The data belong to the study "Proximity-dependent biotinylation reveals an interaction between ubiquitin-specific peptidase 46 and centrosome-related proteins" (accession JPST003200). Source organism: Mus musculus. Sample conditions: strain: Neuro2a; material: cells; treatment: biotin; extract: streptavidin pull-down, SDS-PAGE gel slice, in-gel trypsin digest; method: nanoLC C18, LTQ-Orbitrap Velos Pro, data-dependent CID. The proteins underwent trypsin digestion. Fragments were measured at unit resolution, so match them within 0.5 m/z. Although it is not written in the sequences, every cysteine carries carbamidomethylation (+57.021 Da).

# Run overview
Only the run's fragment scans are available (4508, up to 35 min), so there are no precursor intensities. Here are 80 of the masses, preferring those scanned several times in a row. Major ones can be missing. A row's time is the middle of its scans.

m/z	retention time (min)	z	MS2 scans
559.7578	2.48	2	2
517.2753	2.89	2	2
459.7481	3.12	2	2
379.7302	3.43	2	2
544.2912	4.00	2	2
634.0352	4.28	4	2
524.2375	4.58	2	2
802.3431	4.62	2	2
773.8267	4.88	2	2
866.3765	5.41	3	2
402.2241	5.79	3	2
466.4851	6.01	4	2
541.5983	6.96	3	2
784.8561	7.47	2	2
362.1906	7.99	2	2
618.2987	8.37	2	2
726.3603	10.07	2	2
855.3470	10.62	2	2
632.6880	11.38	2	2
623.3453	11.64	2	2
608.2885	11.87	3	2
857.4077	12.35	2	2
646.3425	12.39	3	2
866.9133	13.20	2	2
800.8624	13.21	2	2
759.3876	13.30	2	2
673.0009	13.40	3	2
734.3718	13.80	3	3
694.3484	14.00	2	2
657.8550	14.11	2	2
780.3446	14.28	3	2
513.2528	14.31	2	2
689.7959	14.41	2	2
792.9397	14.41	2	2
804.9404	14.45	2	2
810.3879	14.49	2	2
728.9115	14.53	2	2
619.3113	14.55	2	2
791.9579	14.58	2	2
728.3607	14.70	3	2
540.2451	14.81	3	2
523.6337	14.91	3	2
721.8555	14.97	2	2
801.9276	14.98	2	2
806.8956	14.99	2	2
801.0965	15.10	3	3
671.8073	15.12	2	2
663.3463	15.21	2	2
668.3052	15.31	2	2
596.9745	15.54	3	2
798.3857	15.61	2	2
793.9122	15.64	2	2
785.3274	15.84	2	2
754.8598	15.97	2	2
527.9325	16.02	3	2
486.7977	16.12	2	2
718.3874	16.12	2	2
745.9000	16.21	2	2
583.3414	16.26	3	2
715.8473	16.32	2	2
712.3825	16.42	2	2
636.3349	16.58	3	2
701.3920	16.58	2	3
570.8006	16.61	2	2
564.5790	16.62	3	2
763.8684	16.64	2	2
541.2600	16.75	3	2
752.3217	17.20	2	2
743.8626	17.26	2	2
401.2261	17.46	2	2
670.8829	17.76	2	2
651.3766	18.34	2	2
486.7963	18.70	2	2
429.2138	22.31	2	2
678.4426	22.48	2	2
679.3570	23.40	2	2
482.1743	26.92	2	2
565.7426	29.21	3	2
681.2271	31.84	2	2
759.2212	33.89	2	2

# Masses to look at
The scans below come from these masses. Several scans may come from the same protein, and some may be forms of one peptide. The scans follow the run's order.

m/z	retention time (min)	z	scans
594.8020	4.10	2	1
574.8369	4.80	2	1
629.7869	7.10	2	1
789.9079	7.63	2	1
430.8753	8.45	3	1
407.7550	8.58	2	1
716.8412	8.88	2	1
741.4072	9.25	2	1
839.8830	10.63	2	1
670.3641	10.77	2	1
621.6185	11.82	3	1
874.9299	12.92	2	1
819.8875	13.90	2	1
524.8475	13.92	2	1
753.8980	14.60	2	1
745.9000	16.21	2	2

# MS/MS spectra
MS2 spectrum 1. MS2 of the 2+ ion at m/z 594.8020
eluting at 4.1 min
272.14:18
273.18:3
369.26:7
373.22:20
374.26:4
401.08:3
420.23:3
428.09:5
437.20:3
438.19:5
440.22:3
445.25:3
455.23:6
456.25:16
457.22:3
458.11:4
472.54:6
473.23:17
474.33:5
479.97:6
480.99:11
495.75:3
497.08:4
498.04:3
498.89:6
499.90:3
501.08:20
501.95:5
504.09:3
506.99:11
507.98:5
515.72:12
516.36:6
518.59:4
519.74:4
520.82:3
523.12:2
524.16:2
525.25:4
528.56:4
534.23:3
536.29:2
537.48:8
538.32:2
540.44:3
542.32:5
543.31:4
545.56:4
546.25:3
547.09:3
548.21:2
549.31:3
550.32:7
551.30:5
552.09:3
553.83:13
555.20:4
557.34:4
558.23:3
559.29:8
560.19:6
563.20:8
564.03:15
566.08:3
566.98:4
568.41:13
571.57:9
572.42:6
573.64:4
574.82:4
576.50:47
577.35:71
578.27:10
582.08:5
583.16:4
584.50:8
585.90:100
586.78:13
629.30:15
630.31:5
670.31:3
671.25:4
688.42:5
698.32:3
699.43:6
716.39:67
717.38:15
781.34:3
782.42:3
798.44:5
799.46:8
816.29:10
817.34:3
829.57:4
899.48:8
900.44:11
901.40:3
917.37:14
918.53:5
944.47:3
ID: GTSNLSQQTPR [very high]
Protein: TGF-beta-activated kinase 1 and MAP3K7-binding protein 2 (Tab2, Q99K90)
Assignments:
| m/z | ion |
|---|---|
| 272.14 | y2 |
| 373.22 | y3 |
| 374.26 | y3+i |
| 455.23 | b5-H2O |
| 456.25 | b5-NH3 |
| 457.22 | b5-NH3+i |
| 473.23 | b5 |
| 474.33 | b5+i |
| 515.72 | y9²⁺ |
| 542.32 | b6-H2O |
| 585.90 | precursor-H2O²⁺ |
| 629.30 | y5 |
| 630.31 | y5+i |
| 670.31 | b7-H2O |
| 671.25 | b7-NH3 |
| 698.32 | y6-H2O |
| 716.39 | y6 |
| 717.38 | y6+i |
| 798.44 | b8-H2O |
| 816.29 | b8 |
| 817.34 | b8+i |
| 899.48 | b9-H2O |
| 900.44 | b9-NH3 |
| 901.40 | b9-NH3+i |
| 917.37 | b9 |
| 918.53 | b9+i |

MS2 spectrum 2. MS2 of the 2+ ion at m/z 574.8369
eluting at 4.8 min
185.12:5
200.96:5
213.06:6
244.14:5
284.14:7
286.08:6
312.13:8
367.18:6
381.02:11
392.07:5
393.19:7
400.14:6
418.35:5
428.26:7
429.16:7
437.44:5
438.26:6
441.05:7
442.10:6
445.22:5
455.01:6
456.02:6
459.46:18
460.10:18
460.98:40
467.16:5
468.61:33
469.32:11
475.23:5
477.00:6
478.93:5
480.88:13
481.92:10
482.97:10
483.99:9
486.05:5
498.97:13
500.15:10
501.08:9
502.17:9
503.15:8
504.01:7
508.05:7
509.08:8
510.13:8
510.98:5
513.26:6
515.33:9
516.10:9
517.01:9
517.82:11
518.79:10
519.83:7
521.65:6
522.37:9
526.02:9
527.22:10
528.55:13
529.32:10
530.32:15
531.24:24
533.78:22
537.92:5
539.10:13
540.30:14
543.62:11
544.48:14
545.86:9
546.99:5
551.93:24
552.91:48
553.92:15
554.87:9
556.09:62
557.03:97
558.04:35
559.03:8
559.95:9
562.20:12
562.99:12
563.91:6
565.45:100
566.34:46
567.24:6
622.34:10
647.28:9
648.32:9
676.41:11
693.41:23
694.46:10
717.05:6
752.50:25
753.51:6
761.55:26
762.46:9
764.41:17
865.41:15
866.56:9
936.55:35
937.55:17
ID: IVATAAYSKPK [very high]
Protein: Mitogen-activated protein kinase kinase kinase 7 (Map3k7, Q923A8)
Assignments:
| m/z | ion |
|---|---|
| 185.12 | a2 |
| 244.14 | y2 |
| 284.14 | b3 |
| 367.18 | b4-H2O |
| 428.26 | a5 |
| 438.26 | b5-H2O |
| 468.61 | y9²⁺ |
| 565.45 | precursor-H2O²⁺ |
| 622.34 | y5 |
| 676.41 | y6-NH3 |
| 693.41 | y6 |
| 694.46 | y6+i |
| 764.41 | y7 |
| 865.41 | y8 |
| 866.56 | y8+i |
| 936.55 | y9 |
| 937.55 | y9+i |

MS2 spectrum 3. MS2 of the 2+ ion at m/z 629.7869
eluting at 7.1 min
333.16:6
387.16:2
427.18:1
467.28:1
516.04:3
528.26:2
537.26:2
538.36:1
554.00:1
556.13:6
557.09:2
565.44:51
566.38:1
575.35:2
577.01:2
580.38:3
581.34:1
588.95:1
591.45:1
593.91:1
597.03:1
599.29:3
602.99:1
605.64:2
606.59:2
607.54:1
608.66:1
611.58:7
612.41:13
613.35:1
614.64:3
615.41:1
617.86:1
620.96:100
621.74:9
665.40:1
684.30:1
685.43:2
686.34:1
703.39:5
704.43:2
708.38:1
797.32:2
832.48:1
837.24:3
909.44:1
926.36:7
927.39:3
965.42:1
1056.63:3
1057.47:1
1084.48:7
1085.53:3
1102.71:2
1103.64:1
ID: EFQEQLESAR + a sodium ion in place of a proton (+21.982 Da) (site open) [high]
Protein: Methylcrotonoyl-CoA carboxylase subunit alpha, mitochondrial (Mccc1, Q99MR8)
Assignments:
| m/z | ion |
|---|---|
| 333.16 | y3 |
| 556.13 | b4 |
| 557.09 | b4+i |
| 620.96 | precursor-H2O²⁺ |
| 703.39 | y6 |
| 704.43 | y6+i |
| 926.36 | b7 |
| 927.39 | b7+i |
| 1084.48 | b9 |
| 1085.53 | b9+i |

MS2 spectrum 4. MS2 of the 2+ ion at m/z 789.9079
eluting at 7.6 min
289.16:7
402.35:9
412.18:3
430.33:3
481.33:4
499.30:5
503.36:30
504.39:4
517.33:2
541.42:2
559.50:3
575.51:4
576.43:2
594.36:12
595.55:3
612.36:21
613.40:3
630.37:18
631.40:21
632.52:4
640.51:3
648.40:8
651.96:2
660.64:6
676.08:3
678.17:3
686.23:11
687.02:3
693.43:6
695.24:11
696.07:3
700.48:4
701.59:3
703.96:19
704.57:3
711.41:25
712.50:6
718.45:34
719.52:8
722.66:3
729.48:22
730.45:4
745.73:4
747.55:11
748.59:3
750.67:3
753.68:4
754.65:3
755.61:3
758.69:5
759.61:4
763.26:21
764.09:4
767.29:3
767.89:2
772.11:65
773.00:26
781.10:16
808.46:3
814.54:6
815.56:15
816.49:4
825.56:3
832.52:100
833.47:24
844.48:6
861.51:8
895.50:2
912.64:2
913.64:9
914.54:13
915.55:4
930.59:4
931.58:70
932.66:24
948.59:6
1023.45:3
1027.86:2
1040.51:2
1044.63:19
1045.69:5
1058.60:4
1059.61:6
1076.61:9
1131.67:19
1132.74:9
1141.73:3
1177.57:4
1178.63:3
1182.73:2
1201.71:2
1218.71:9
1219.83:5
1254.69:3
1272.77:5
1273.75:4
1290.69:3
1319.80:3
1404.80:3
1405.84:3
ID: TASTSSLVNSQTLNR [very high]
Protein: TGF-beta-activated kinase 1 and MAP3K7-binding protein 2 (Tab2, Q99K90)
Assignments:
| m/z | ion |
|---|---|
| 289.16 | y2 |
| 402.35 | y3 |
| 430.33 | b5-H2O |
| 503.36 | y4 |
| 504.39 | y4+i |
| 517.33 | b6-H2O |
| 630.37 | b7-H2O |
| 631.40 | y5 |
| 632.52 | y5+i |
| 648.40 | b7 |
| 700.48 | y6-H2O |
| 703.96 | y13²⁺ |
| 718.45 | y6 |
| 719.52 | y6+i |
| 729.48 | b8-H2O |
| 730.45 | b8-H2O+i |
| 747.55 | b8 |
| 748.59 | b8+i |
| 781.10 | precursor-H2O²⁺ |
| 814.54 | y7-H2O |
| 832.52 | y7 |
| 833.47 | y7+i |
| 844.48 | b9-NH3 |
| 861.51 | b9 |
| 913.64 | y8-H2O |
| 914.54 | y8-NH3 |
| 915.55 | y8-NH3+i |
| 930.59 | b10-H2O |
| 931.58 | y8 |
| 932.66 | y8+i |
| 948.59 | b10 |
| 1044.63 | y9 |
| 1045.69 | y9+i |
| 1058.60 | b11-H2O |
| 1059.61 | b11-NH3 |
| 1076.61 | b11 |
| 1131.67 | y10 |
| 1132.74 | y10+i |
| 1177.57 | b12 |
| 1178.63 | b12+i |
| 1201.71 | y11-NH3 |
| 1218.71 | y11 |
| 1219.83 | y11+i |
| 1272.77 | b13-H2O |
| 1290.69 | b13 |
| 1319.80 | y12 |
| 1404.80 | b14 |

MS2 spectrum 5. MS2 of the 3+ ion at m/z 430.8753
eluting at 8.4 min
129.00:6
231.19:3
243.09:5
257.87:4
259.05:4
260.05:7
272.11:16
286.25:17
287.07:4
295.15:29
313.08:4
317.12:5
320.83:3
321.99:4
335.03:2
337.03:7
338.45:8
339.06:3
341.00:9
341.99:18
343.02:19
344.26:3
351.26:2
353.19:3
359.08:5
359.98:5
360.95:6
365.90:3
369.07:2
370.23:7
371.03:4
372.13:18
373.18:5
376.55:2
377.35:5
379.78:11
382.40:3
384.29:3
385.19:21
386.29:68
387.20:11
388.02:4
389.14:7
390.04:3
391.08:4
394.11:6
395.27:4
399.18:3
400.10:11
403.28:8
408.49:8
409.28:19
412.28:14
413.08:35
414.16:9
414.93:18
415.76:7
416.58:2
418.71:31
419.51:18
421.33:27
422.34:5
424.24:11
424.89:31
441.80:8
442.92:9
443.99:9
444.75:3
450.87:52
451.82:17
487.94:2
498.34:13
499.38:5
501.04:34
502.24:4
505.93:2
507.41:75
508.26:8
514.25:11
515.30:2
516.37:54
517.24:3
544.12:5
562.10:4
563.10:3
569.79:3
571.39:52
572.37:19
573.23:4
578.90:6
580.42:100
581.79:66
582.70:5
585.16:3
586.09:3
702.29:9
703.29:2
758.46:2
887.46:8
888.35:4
ID: QMAEQIAQDTR [high]
Protein: Gamma-tubulin complex component 6 (Tubgcp6, G5E8P0)
Assignments:
| m/z | ion |
|---|---|
| 424.89 | precursor-H2O³⁺ |
| 450.87 | b8²⁺ |
| 516.37 | y9²⁺ |
| 581.79 | y10²⁺ |

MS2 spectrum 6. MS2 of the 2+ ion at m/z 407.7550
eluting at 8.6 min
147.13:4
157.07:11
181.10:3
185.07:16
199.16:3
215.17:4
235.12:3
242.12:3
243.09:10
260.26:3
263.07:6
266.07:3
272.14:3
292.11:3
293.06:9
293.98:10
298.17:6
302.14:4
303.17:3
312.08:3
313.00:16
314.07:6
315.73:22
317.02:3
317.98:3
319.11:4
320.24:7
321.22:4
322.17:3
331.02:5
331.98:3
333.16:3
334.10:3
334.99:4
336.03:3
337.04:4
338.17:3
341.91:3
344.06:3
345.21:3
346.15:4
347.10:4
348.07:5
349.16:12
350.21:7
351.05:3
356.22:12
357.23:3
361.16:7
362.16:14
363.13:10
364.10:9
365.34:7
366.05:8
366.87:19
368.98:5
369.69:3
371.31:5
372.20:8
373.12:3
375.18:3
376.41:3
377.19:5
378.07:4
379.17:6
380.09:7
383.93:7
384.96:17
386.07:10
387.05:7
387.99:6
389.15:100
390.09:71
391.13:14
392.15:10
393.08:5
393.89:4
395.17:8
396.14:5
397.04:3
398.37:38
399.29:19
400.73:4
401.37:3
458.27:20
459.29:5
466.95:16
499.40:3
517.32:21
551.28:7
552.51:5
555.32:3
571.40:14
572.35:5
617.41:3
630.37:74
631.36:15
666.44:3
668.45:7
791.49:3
ID: ALIQEIK [low]; alternatively AILQELK [low]
Protein: BEN domain-containing protein 7 (Bend7, Q8BSV3) (or a close relative)
Assignments, taking the likeliest candidate:
| m/z | ion |
|---|---|
| 147.13 | y1 |
| 157.07 | a2 |
| 185.07 | b2 |
| 243.09 | y2-NH3 |
| 260.26 | y2 |
| 298.17 | b3 |
| 315.73 | y5²⁺ |
| 372.20 | y3-NH3 or y6²⁺ |
| 389.15 | y3 |
| 398.37 | precursor-H2O²⁺ |
| 517.32 | y4 |
| 555.32 | b5 |
| 630.37 | y5 |
| 631.36 | y5+i |
| 668.45 | b6 |

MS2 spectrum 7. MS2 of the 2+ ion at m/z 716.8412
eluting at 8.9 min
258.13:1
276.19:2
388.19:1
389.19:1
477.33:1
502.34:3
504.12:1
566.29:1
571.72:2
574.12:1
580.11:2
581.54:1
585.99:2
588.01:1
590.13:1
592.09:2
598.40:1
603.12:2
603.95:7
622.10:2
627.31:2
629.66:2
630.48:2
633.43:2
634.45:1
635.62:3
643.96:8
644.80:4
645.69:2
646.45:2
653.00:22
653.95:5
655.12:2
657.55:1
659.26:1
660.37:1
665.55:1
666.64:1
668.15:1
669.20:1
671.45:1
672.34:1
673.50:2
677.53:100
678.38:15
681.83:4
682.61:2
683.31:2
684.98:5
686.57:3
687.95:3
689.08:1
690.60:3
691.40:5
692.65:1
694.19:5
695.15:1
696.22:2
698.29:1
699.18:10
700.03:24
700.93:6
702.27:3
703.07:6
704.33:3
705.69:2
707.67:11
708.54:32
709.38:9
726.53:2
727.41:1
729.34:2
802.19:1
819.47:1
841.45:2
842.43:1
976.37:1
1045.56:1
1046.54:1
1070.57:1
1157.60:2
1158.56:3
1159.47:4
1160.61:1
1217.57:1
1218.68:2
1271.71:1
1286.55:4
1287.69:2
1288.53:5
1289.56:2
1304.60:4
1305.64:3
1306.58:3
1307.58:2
ID: KSFNDDAMLIEK, carrying a sodium ion in place of a proton (+21.982 Da) at an undetermined site [high]
Protein: Methylcrotonoyl-CoA carboxylase subunit alpha, mitochondrial (Mccc1, Q99MR8)
Assignments:
| m/z | ion |
|---|---|
| 502.34 | y4 |
| 592.09 | b5 |
| 633.43 | y5 |
| 653.00 | y11²⁺ |
| 704.33 | y6 |
| 707.67 | precursor-H2O²⁺ |
| 729.34 | b6 |
| 841.45 | y7 |
| 842.43 | y7+i |
| 1157.60 | b10 |
| 1304.60 | y11 |
| 1305.64 | y11+i |

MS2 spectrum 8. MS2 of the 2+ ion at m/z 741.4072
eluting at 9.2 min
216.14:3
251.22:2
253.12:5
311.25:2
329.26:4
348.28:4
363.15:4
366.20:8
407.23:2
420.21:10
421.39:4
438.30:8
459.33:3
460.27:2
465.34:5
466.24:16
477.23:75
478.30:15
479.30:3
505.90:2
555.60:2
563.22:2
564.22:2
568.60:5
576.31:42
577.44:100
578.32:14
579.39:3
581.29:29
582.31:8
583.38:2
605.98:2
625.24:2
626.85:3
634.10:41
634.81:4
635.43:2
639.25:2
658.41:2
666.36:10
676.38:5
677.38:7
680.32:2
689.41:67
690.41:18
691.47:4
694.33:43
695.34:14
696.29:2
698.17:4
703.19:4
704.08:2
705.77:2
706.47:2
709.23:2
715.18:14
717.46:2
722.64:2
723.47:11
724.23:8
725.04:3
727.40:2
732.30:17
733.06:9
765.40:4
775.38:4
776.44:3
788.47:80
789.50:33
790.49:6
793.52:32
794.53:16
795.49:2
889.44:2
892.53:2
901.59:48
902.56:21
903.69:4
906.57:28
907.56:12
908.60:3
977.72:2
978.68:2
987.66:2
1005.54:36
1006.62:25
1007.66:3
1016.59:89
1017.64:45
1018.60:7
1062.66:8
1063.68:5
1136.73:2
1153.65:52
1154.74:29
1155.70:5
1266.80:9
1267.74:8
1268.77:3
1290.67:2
ID: SQIHDIVLVGGSTR [very high]
Protein: Heat shock cognate 71 kDa protein (Hspa8, P63017)
Assignments:
| m/z | ion |
|---|---|
| 216.14 | b2 |
| 311.25 | b3-H2O |
| 329.26 | b3 |
| 363.15 | y3 |
| 420.21 | y4 |
| 421.39 | y4+i |
| 438.30 | a4 |
| 459.33 | y5-H2O |
| 466.24 | b4 |
| 477.23 | y5 |
| 478.30 | y5+i |
| 563.22 | b5-H2O |
| 576.31 | y6 |
| 577.44 | y11²⁺ |
| 581.29 | b5 |
| 582.31 | b5+i |
| 634.10 | y12²⁺ |
| 666.36 | a6 |
| 676.38 | b6-H2O |
| 677.38 | b6-NH3 |
| 689.41 | y7 |
| 690.41 | y7+i |
| 694.33 | b6 |
| 695.34 | b6+i |
| 732.30 | precursor-H2O²⁺ |
| 765.40 | a7 |
| 775.38 | b7-H2O |
| 788.47 | y8 |
| 789.50 | y8+i |
| 793.52 | b7 |
| 794.53 | b7+i |
| 889.44 | b8-NH3 |
| 901.59 | y9 |
| 902.56 | y9+i |
| 906.57 | b8 |
| 907.56 | b8+i |
| 1005.54 | b9 |
| 1006.62 | b9+i |
| 1016.59 | y10 |
| 1017.64 | y10+i |
| 1062.66 | b10 |
| 1063.68 | b10+i |
| 1153.65 | y11 |
| 1154.74 | y11+i |
| 1266.80 | y12 |
| 1267.74 | y12+i |
| 1290.67 | b13-NH3 |

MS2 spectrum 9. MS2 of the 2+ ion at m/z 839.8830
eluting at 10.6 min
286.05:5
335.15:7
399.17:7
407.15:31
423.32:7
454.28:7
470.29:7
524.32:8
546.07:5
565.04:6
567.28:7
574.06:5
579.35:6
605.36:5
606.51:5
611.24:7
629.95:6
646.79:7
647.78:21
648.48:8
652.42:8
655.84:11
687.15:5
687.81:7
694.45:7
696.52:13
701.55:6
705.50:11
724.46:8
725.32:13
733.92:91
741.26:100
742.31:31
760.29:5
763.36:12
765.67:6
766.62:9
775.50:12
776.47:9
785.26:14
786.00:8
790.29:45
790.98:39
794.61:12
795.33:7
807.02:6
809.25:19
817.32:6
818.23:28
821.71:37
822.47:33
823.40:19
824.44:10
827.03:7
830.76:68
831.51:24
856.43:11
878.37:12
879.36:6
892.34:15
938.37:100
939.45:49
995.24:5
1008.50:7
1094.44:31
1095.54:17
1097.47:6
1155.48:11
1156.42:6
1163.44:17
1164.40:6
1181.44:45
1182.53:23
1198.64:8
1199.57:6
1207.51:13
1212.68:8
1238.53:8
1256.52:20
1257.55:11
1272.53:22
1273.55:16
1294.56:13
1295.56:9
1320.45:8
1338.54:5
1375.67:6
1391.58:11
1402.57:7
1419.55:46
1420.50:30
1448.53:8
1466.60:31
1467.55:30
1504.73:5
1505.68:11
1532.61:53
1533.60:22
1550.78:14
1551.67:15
ID: VLGDLSSEDGCTYLK and a sodium ion in place of a proton (+21.982 Da), position not fixed by the fragments [high]
Protein: Methylcrotonoyl-CoA carboxylase subunit alpha, mitochondrial (Mccc1, Q99MR8)
Assignments:
| m/z | ion |
|---|---|
| 423.32 | y3 |
| 470.29 | a5 |
| 524.32 | y4 |
| 567.28 | b6-H2O |
| 647.78 | y11²⁺ |
| 705.50 | y12²⁺ |
| 733.92 | y13²⁺ |
| 741.26 | y6 |
| 742.31 | y6+i |
| 790.29 | y14²⁺ |
| 795.33 | a8 |
| 823.40 | b8 |
| 824.44 | b8+i |
| 830.76 | precursor-H2O²⁺ |
| 856.43 | y7 |
| 938.37 | b9 |
| 939.45 | b9+i |
| 1094.44 | y9 |
| 1095.54 | y9+i |
| 1155.48 | b11 |
| 1156.42 | b11+i |
| 1163.44 | y10-H2O |
| 1181.44 | y10 |
| 1182.53 | y10+i |
| 1238.53 | b12-H2O |
| 1256.52 | b12 |
| 1257.55 | b12+i |
| 1294.56 | y11 |
| 1295.56 | y11+i |
| 1391.58 | y12-H2O or a13 |
| 1402.57 | b13-NH3 |
| 1419.55 | b13 |
| 1420.50 | b13+i |
| 1448.53 | y13-H2O |
| 1466.60 | y13 |
| 1467.55 | y13+i |
| 1504.73 | a14 |
| 1532.61 | b14 |
| 1533.60 | b14+i |

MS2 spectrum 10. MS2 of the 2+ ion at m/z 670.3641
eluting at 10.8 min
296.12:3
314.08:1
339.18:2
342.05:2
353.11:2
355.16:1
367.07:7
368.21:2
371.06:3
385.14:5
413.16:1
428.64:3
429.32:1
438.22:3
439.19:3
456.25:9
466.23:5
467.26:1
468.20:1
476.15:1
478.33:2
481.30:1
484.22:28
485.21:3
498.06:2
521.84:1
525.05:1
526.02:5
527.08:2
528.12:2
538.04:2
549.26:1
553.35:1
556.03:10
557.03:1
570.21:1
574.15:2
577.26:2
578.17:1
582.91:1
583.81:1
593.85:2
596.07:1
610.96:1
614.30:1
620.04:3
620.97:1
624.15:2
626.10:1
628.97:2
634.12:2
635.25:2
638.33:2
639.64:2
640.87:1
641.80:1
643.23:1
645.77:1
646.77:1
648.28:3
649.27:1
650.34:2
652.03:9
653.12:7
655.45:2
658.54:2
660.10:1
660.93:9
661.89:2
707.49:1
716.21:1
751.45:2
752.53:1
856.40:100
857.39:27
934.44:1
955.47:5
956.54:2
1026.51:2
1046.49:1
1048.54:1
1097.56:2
ID: ELAAVPPELTGSR [high]
Protein: Segment polarity protein dishevelled homolog DVL-1 (Dvl1, P51141)
Assignments:
| m/z | ion |
|---|---|
| 296.12 | b3-H2O |
| 367.07 | b4-H2O |
| 368.21 | b4-H2O+i |
| 385.14 | b4 |
| 428.64 | y8²⁺ |
| 456.25 | a5 |
| 466.23 | b5-H2O |
| 467.26 | b5-H2O+i |
| 484.22 | b5 |
| 485.21 | b5+i |
| 856.40 | y8 |
| 857.39 | y8+i |
| 955.47 | y9 |
| 956.54 | y9+i |

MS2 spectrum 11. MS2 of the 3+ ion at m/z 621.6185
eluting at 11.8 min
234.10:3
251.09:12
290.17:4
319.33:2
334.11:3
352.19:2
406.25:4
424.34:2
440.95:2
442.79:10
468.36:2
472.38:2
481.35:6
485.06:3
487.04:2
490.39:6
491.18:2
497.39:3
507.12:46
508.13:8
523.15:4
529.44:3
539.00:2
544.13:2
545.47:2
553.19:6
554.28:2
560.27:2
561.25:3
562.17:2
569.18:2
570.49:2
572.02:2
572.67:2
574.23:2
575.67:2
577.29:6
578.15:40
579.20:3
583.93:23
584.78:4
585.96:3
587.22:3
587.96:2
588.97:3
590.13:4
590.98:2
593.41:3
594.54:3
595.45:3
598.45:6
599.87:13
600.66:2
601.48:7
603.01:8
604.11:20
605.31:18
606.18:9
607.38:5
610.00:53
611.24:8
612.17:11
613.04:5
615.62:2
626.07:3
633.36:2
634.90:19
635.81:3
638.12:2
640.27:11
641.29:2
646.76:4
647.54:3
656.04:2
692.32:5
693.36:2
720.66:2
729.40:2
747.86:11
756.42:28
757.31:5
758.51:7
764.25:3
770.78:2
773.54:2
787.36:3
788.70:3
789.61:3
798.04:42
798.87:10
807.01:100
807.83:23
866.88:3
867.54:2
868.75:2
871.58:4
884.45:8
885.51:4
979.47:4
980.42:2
ID: no reliable match

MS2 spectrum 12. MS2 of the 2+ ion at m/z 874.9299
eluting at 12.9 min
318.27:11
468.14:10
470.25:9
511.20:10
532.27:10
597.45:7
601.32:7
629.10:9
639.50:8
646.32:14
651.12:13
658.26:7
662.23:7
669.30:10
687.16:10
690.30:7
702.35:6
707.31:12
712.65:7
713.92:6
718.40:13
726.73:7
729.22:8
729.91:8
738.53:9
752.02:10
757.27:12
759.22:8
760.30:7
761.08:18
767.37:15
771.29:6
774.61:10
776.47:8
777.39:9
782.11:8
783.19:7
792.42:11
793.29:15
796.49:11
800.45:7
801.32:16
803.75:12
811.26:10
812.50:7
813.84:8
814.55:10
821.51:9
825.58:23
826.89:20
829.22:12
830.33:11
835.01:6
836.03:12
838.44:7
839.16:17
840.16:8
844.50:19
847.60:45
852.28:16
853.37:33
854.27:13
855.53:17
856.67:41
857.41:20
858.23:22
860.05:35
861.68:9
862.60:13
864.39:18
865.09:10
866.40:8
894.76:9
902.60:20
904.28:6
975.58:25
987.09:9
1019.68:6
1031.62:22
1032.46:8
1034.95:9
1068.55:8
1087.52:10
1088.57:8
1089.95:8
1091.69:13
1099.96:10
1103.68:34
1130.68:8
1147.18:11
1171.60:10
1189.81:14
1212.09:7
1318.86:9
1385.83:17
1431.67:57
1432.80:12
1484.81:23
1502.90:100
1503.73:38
ID: YLSPVSAEGAQGGTIAPM [very high]
Protein: Methylcrotonoyl-CoA carboxylase subunit alpha, mitochondrial (Mccc1, Q99MR8)
Assignments:
| m/z | ion |
|---|---|
| 318.27 | y3 |
| 532.27 | y5 |
| 646.32 | y7 |
| 718.40 | b7 |
| 774.61 | y8 |
| 847.60 | b8 |
| 902.60 | y10 |
| 975.58 | b10 |
| 1031.62 | y11 |
| 1032.46 | y11+i |
| 1103.68 | b11 |
| 1318.86 | b14 |
| 1385.83 | y15 |
| 1431.67 | b15 |
| 1432.80 | b15+i |
| 1484.81 | b16-H2O |
| 1502.90 | b16 |
| 1503.73 | b16+i |

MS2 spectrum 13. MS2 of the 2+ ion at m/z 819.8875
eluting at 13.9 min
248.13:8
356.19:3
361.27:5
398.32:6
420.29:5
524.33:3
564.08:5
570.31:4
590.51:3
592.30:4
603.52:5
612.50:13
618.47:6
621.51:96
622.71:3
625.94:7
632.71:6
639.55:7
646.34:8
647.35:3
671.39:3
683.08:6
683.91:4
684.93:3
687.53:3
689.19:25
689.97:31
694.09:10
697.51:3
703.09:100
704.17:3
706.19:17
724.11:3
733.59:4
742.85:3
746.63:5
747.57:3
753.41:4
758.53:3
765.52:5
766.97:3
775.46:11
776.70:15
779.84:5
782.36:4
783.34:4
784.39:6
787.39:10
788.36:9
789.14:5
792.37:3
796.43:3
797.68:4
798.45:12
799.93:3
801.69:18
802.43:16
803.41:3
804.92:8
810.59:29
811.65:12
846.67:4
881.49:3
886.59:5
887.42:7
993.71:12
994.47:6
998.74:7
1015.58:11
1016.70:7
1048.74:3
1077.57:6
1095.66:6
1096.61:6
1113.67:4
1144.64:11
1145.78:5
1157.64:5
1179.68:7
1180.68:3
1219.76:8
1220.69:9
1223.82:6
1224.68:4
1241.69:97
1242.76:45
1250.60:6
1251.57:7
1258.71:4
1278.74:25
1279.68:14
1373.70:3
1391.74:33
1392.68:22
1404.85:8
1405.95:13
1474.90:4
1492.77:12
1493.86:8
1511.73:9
ID: SFYPEEVSSMVLTK and a sodium ion in place of a proton (+21.982 Da), position not fixed by the fragments [high]
Protein: Heat shock cognate 71 kDa protein (Hspa8, P63017)
Assignments:
| m/z | ion |
|---|---|
| 361.27 | y3 |
| 398.32 | b3 |
| 612.50 | y11-H2O²⁺ |
| 621.51 | y11²⁺ |
| 646.34 | b5 |
| 647.35 | b5+i |
| 694.09 | y12-H2O²⁺ |
| 703.09 | y12²⁺ |
| 765.52 | y7 |
| 775.46 | b6 |
| 776.70 | y13²⁺ |
| 846.67 | y8-H2O |
| 993.71 | y9 |
| 1144.64 | y10 |
| 1145.78 | y10+i |
| 1179.68 | b10 |
| 1180.68 | b10+i |
| 1241.69 | y11 |
| 1242.76 | y11+i |
| 1278.74 | b11 |
| 1279.68 | b11+i |
| 1373.70 | b12-H2O |
| 1391.74 | b12 |
| 1392.68 | b12+i |
| 1404.85 | y12 |
| 1492.77 | b13 |
| 1493.86 | b13+i |

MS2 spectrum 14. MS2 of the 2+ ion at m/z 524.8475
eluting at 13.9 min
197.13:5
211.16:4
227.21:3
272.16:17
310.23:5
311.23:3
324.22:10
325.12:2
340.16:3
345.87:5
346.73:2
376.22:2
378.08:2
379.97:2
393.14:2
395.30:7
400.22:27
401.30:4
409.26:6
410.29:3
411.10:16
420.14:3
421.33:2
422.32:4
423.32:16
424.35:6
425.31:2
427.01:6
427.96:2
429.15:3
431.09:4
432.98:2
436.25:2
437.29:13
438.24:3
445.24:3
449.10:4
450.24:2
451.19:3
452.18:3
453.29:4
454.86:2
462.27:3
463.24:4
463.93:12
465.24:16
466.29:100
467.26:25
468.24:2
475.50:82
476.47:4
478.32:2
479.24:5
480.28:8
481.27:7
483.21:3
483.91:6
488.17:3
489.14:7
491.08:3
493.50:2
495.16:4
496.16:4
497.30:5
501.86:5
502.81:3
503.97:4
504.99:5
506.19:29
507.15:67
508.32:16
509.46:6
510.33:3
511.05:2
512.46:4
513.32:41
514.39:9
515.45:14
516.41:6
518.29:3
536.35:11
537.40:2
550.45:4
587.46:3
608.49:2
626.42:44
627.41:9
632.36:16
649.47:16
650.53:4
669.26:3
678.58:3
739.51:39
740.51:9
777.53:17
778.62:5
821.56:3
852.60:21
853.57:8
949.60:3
ID: VPILLLQPR [very high]
Protein: Methylcrotonoyl-CoA carboxylase subunit alpha, mitochondrial (Mccc1, Q99MR8)
Assignments:
| m/z | ion |
|---|---|
| 197.13 | b2 |
| 272.16 | y2 |
| 310.23 | b3 |
| 400.22 | y3 |
| 401.30 | y3+i |
| 423.32 | b4 |
| 424.35 | b4+i |
| 475.50 | y8²⁺ |
| 513.32 | y4 |
| 514.39 | y4+i |
| 536.35 | b5 |
| 537.40 | b5+i |
| 626.42 | y5 |
| 627.41 | y5+i |
| 649.47 | b6 |
| 650.53 | b6+i |
| 739.51 | y6 |
| 740.51 | y6+i |
| 777.53 | b7 |
| 778.62 | b7+i |
| 852.60 | y7 |
| 853.57 | y7+i |
| 949.60 | y8 |

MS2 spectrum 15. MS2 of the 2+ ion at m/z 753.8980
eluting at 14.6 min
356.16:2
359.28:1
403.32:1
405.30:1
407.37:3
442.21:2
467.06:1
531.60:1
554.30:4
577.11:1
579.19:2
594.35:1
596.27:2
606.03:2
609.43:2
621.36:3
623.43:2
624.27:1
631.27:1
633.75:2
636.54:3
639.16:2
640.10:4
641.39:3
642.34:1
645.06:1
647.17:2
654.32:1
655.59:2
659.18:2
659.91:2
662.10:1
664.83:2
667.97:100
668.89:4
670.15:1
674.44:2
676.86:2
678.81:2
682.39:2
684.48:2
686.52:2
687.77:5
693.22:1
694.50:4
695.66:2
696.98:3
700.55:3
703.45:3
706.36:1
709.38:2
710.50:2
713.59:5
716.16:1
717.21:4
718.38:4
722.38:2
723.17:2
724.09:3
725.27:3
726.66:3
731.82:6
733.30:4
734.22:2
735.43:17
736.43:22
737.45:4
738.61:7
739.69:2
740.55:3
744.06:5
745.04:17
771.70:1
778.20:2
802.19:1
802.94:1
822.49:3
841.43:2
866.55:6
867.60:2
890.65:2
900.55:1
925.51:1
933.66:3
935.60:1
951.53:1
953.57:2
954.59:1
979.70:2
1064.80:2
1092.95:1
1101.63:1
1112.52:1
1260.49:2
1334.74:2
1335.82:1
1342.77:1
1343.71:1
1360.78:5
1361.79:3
ID: ATPEEIQALM(+15.99)FLK [very high]
Protein: Polyamine deacetylase HDAC10 (Hdac10, Q6P3E7)
Assignments:
| m/z | ion |
|---|---|
| 407.37 | y3 |
| 554.30 | y4 |
| 641.39 | b6 |
| 642.34 | b6+i |
| 667.97 | y11²⁺ |
| 738.61 | y6 |
| 739.69 | y6+i |
| 745.04 | precursor-H2O²⁺ |
| 822.49 | b8-H2O |
| 866.55 | y7 |
| 867.60 | y7+i |
| 1360.78 | b12 |
| 1361.79 | b12+i |

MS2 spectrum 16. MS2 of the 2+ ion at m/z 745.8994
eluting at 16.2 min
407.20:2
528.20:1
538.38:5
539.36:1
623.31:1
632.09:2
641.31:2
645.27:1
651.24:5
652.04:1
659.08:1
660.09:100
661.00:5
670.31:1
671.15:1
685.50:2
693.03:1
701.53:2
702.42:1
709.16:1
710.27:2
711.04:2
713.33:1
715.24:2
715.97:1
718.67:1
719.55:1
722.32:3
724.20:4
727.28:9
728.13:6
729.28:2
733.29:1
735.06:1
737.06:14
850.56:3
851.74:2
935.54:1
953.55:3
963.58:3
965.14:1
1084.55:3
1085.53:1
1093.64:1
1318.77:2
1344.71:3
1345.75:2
Against scan 15, this peptide measures about 16.00 Da lighter. The peaks in common include scan 15's b6 and y3. Shifted by that mass, divided by the ion's charge: scan 15's b12 to 1344.71, y4 to 538.38, y6 to 722.32, y7 to 850.56, y11²⁺ to 660.09.
ID: ATPEEIQALMFLK [very high]
Protein: Polyamine deacetylase HDAC10 (Hdac10, Q6P3E7)
Assignments:
| m/z | ion |
|---|---|
| 407.20 | y3 |
| 538.38 | y4 |
| 539.36 | y4+i |
| 641.31 | b6 |
| 660.09 | y11²⁺ |
| 722.32 | y6 |
| 737.06 | precursor-H2O²⁺ |
| 850.56 | y7 |
| 851.74 | y7+i |
| 953.55 | b9 |
| 963.58 | y8 |
| 1084.55 | b10 |
| 1085.53 | b10+i |
| 1318.77 | y11 |
| 1344.71 | b12 |
| 1345.75 | b12+i |

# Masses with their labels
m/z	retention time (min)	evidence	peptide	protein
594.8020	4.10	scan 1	GTSNLSQQTPR	Tab2
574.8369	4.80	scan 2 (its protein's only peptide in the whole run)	IVATAAYSKPK	Map3k7 (rests on one peptide)
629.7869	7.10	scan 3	EFQEQLESAR with a sodium ion in place of a proton (+21.982 Da) (unlocalised)	Mccc1
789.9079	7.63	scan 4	TASTSSLVNSQTLNR	Tab2
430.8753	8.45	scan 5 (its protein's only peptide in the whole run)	QMAEQIAQDTR	Tubgcp6 (rests on one peptide)
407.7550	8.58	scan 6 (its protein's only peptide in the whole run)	ALIQEIK (I or L uncertain)	Bend7 (or a close relative) (rests on one peptide)
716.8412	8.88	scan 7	KSFNDDAMLIEK, carrying a sodium ion in place of a proton (+21.982 Da) at an undetermined site	Mccc1
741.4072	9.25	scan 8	SQIHDIVLVGGSTR	Hspa8
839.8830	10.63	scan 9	VLGDLSSEDGCTYLK + a sodium ion in place of a proton (+21.982 Da) (site open)	Mccc1
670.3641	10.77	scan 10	ELAAVPPELTGSR	Dvl1
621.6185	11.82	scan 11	unlabelled	-
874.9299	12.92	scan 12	YLSPVSAEGAQGGTIAPM	Mccc1
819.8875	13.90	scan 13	SFYPEEVSSMVLTK + a sodium ion in place of a proton (+21.982 Da) (site open)	Hspa8
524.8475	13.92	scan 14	VPILLLQPR	Mccc1
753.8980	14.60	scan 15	ATPEEIQALM(+15.99)FLK	Hdac10
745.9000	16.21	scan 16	ATPEEIQALMFLK	Hdac10

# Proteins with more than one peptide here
- Scans 1 and 4: 2 peptides of TGF-beta-activated kinase 1 and MAP3K7-binding protein 2 (Tab2, Q99K90). These scans cover residues 163-173 and 348-362 of its 693 residues.
- Scans 3, 7, 9, 12 and 14: 5 peptides of Methylcrotonoyl-CoA carboxylase subunit alpha, mitochondrial (Mccc1, Q99MR8). These scans cover residues 18-26, 219-228, 233-244, 581-595 and 632-649 of its 717 residues.
- Scans 8 and 13: 2 peptides of Heat shock cognate 71 kDa protein (Hspa8, P63017). These scans cover residues 113-126 and 329-342 of its 646 residues.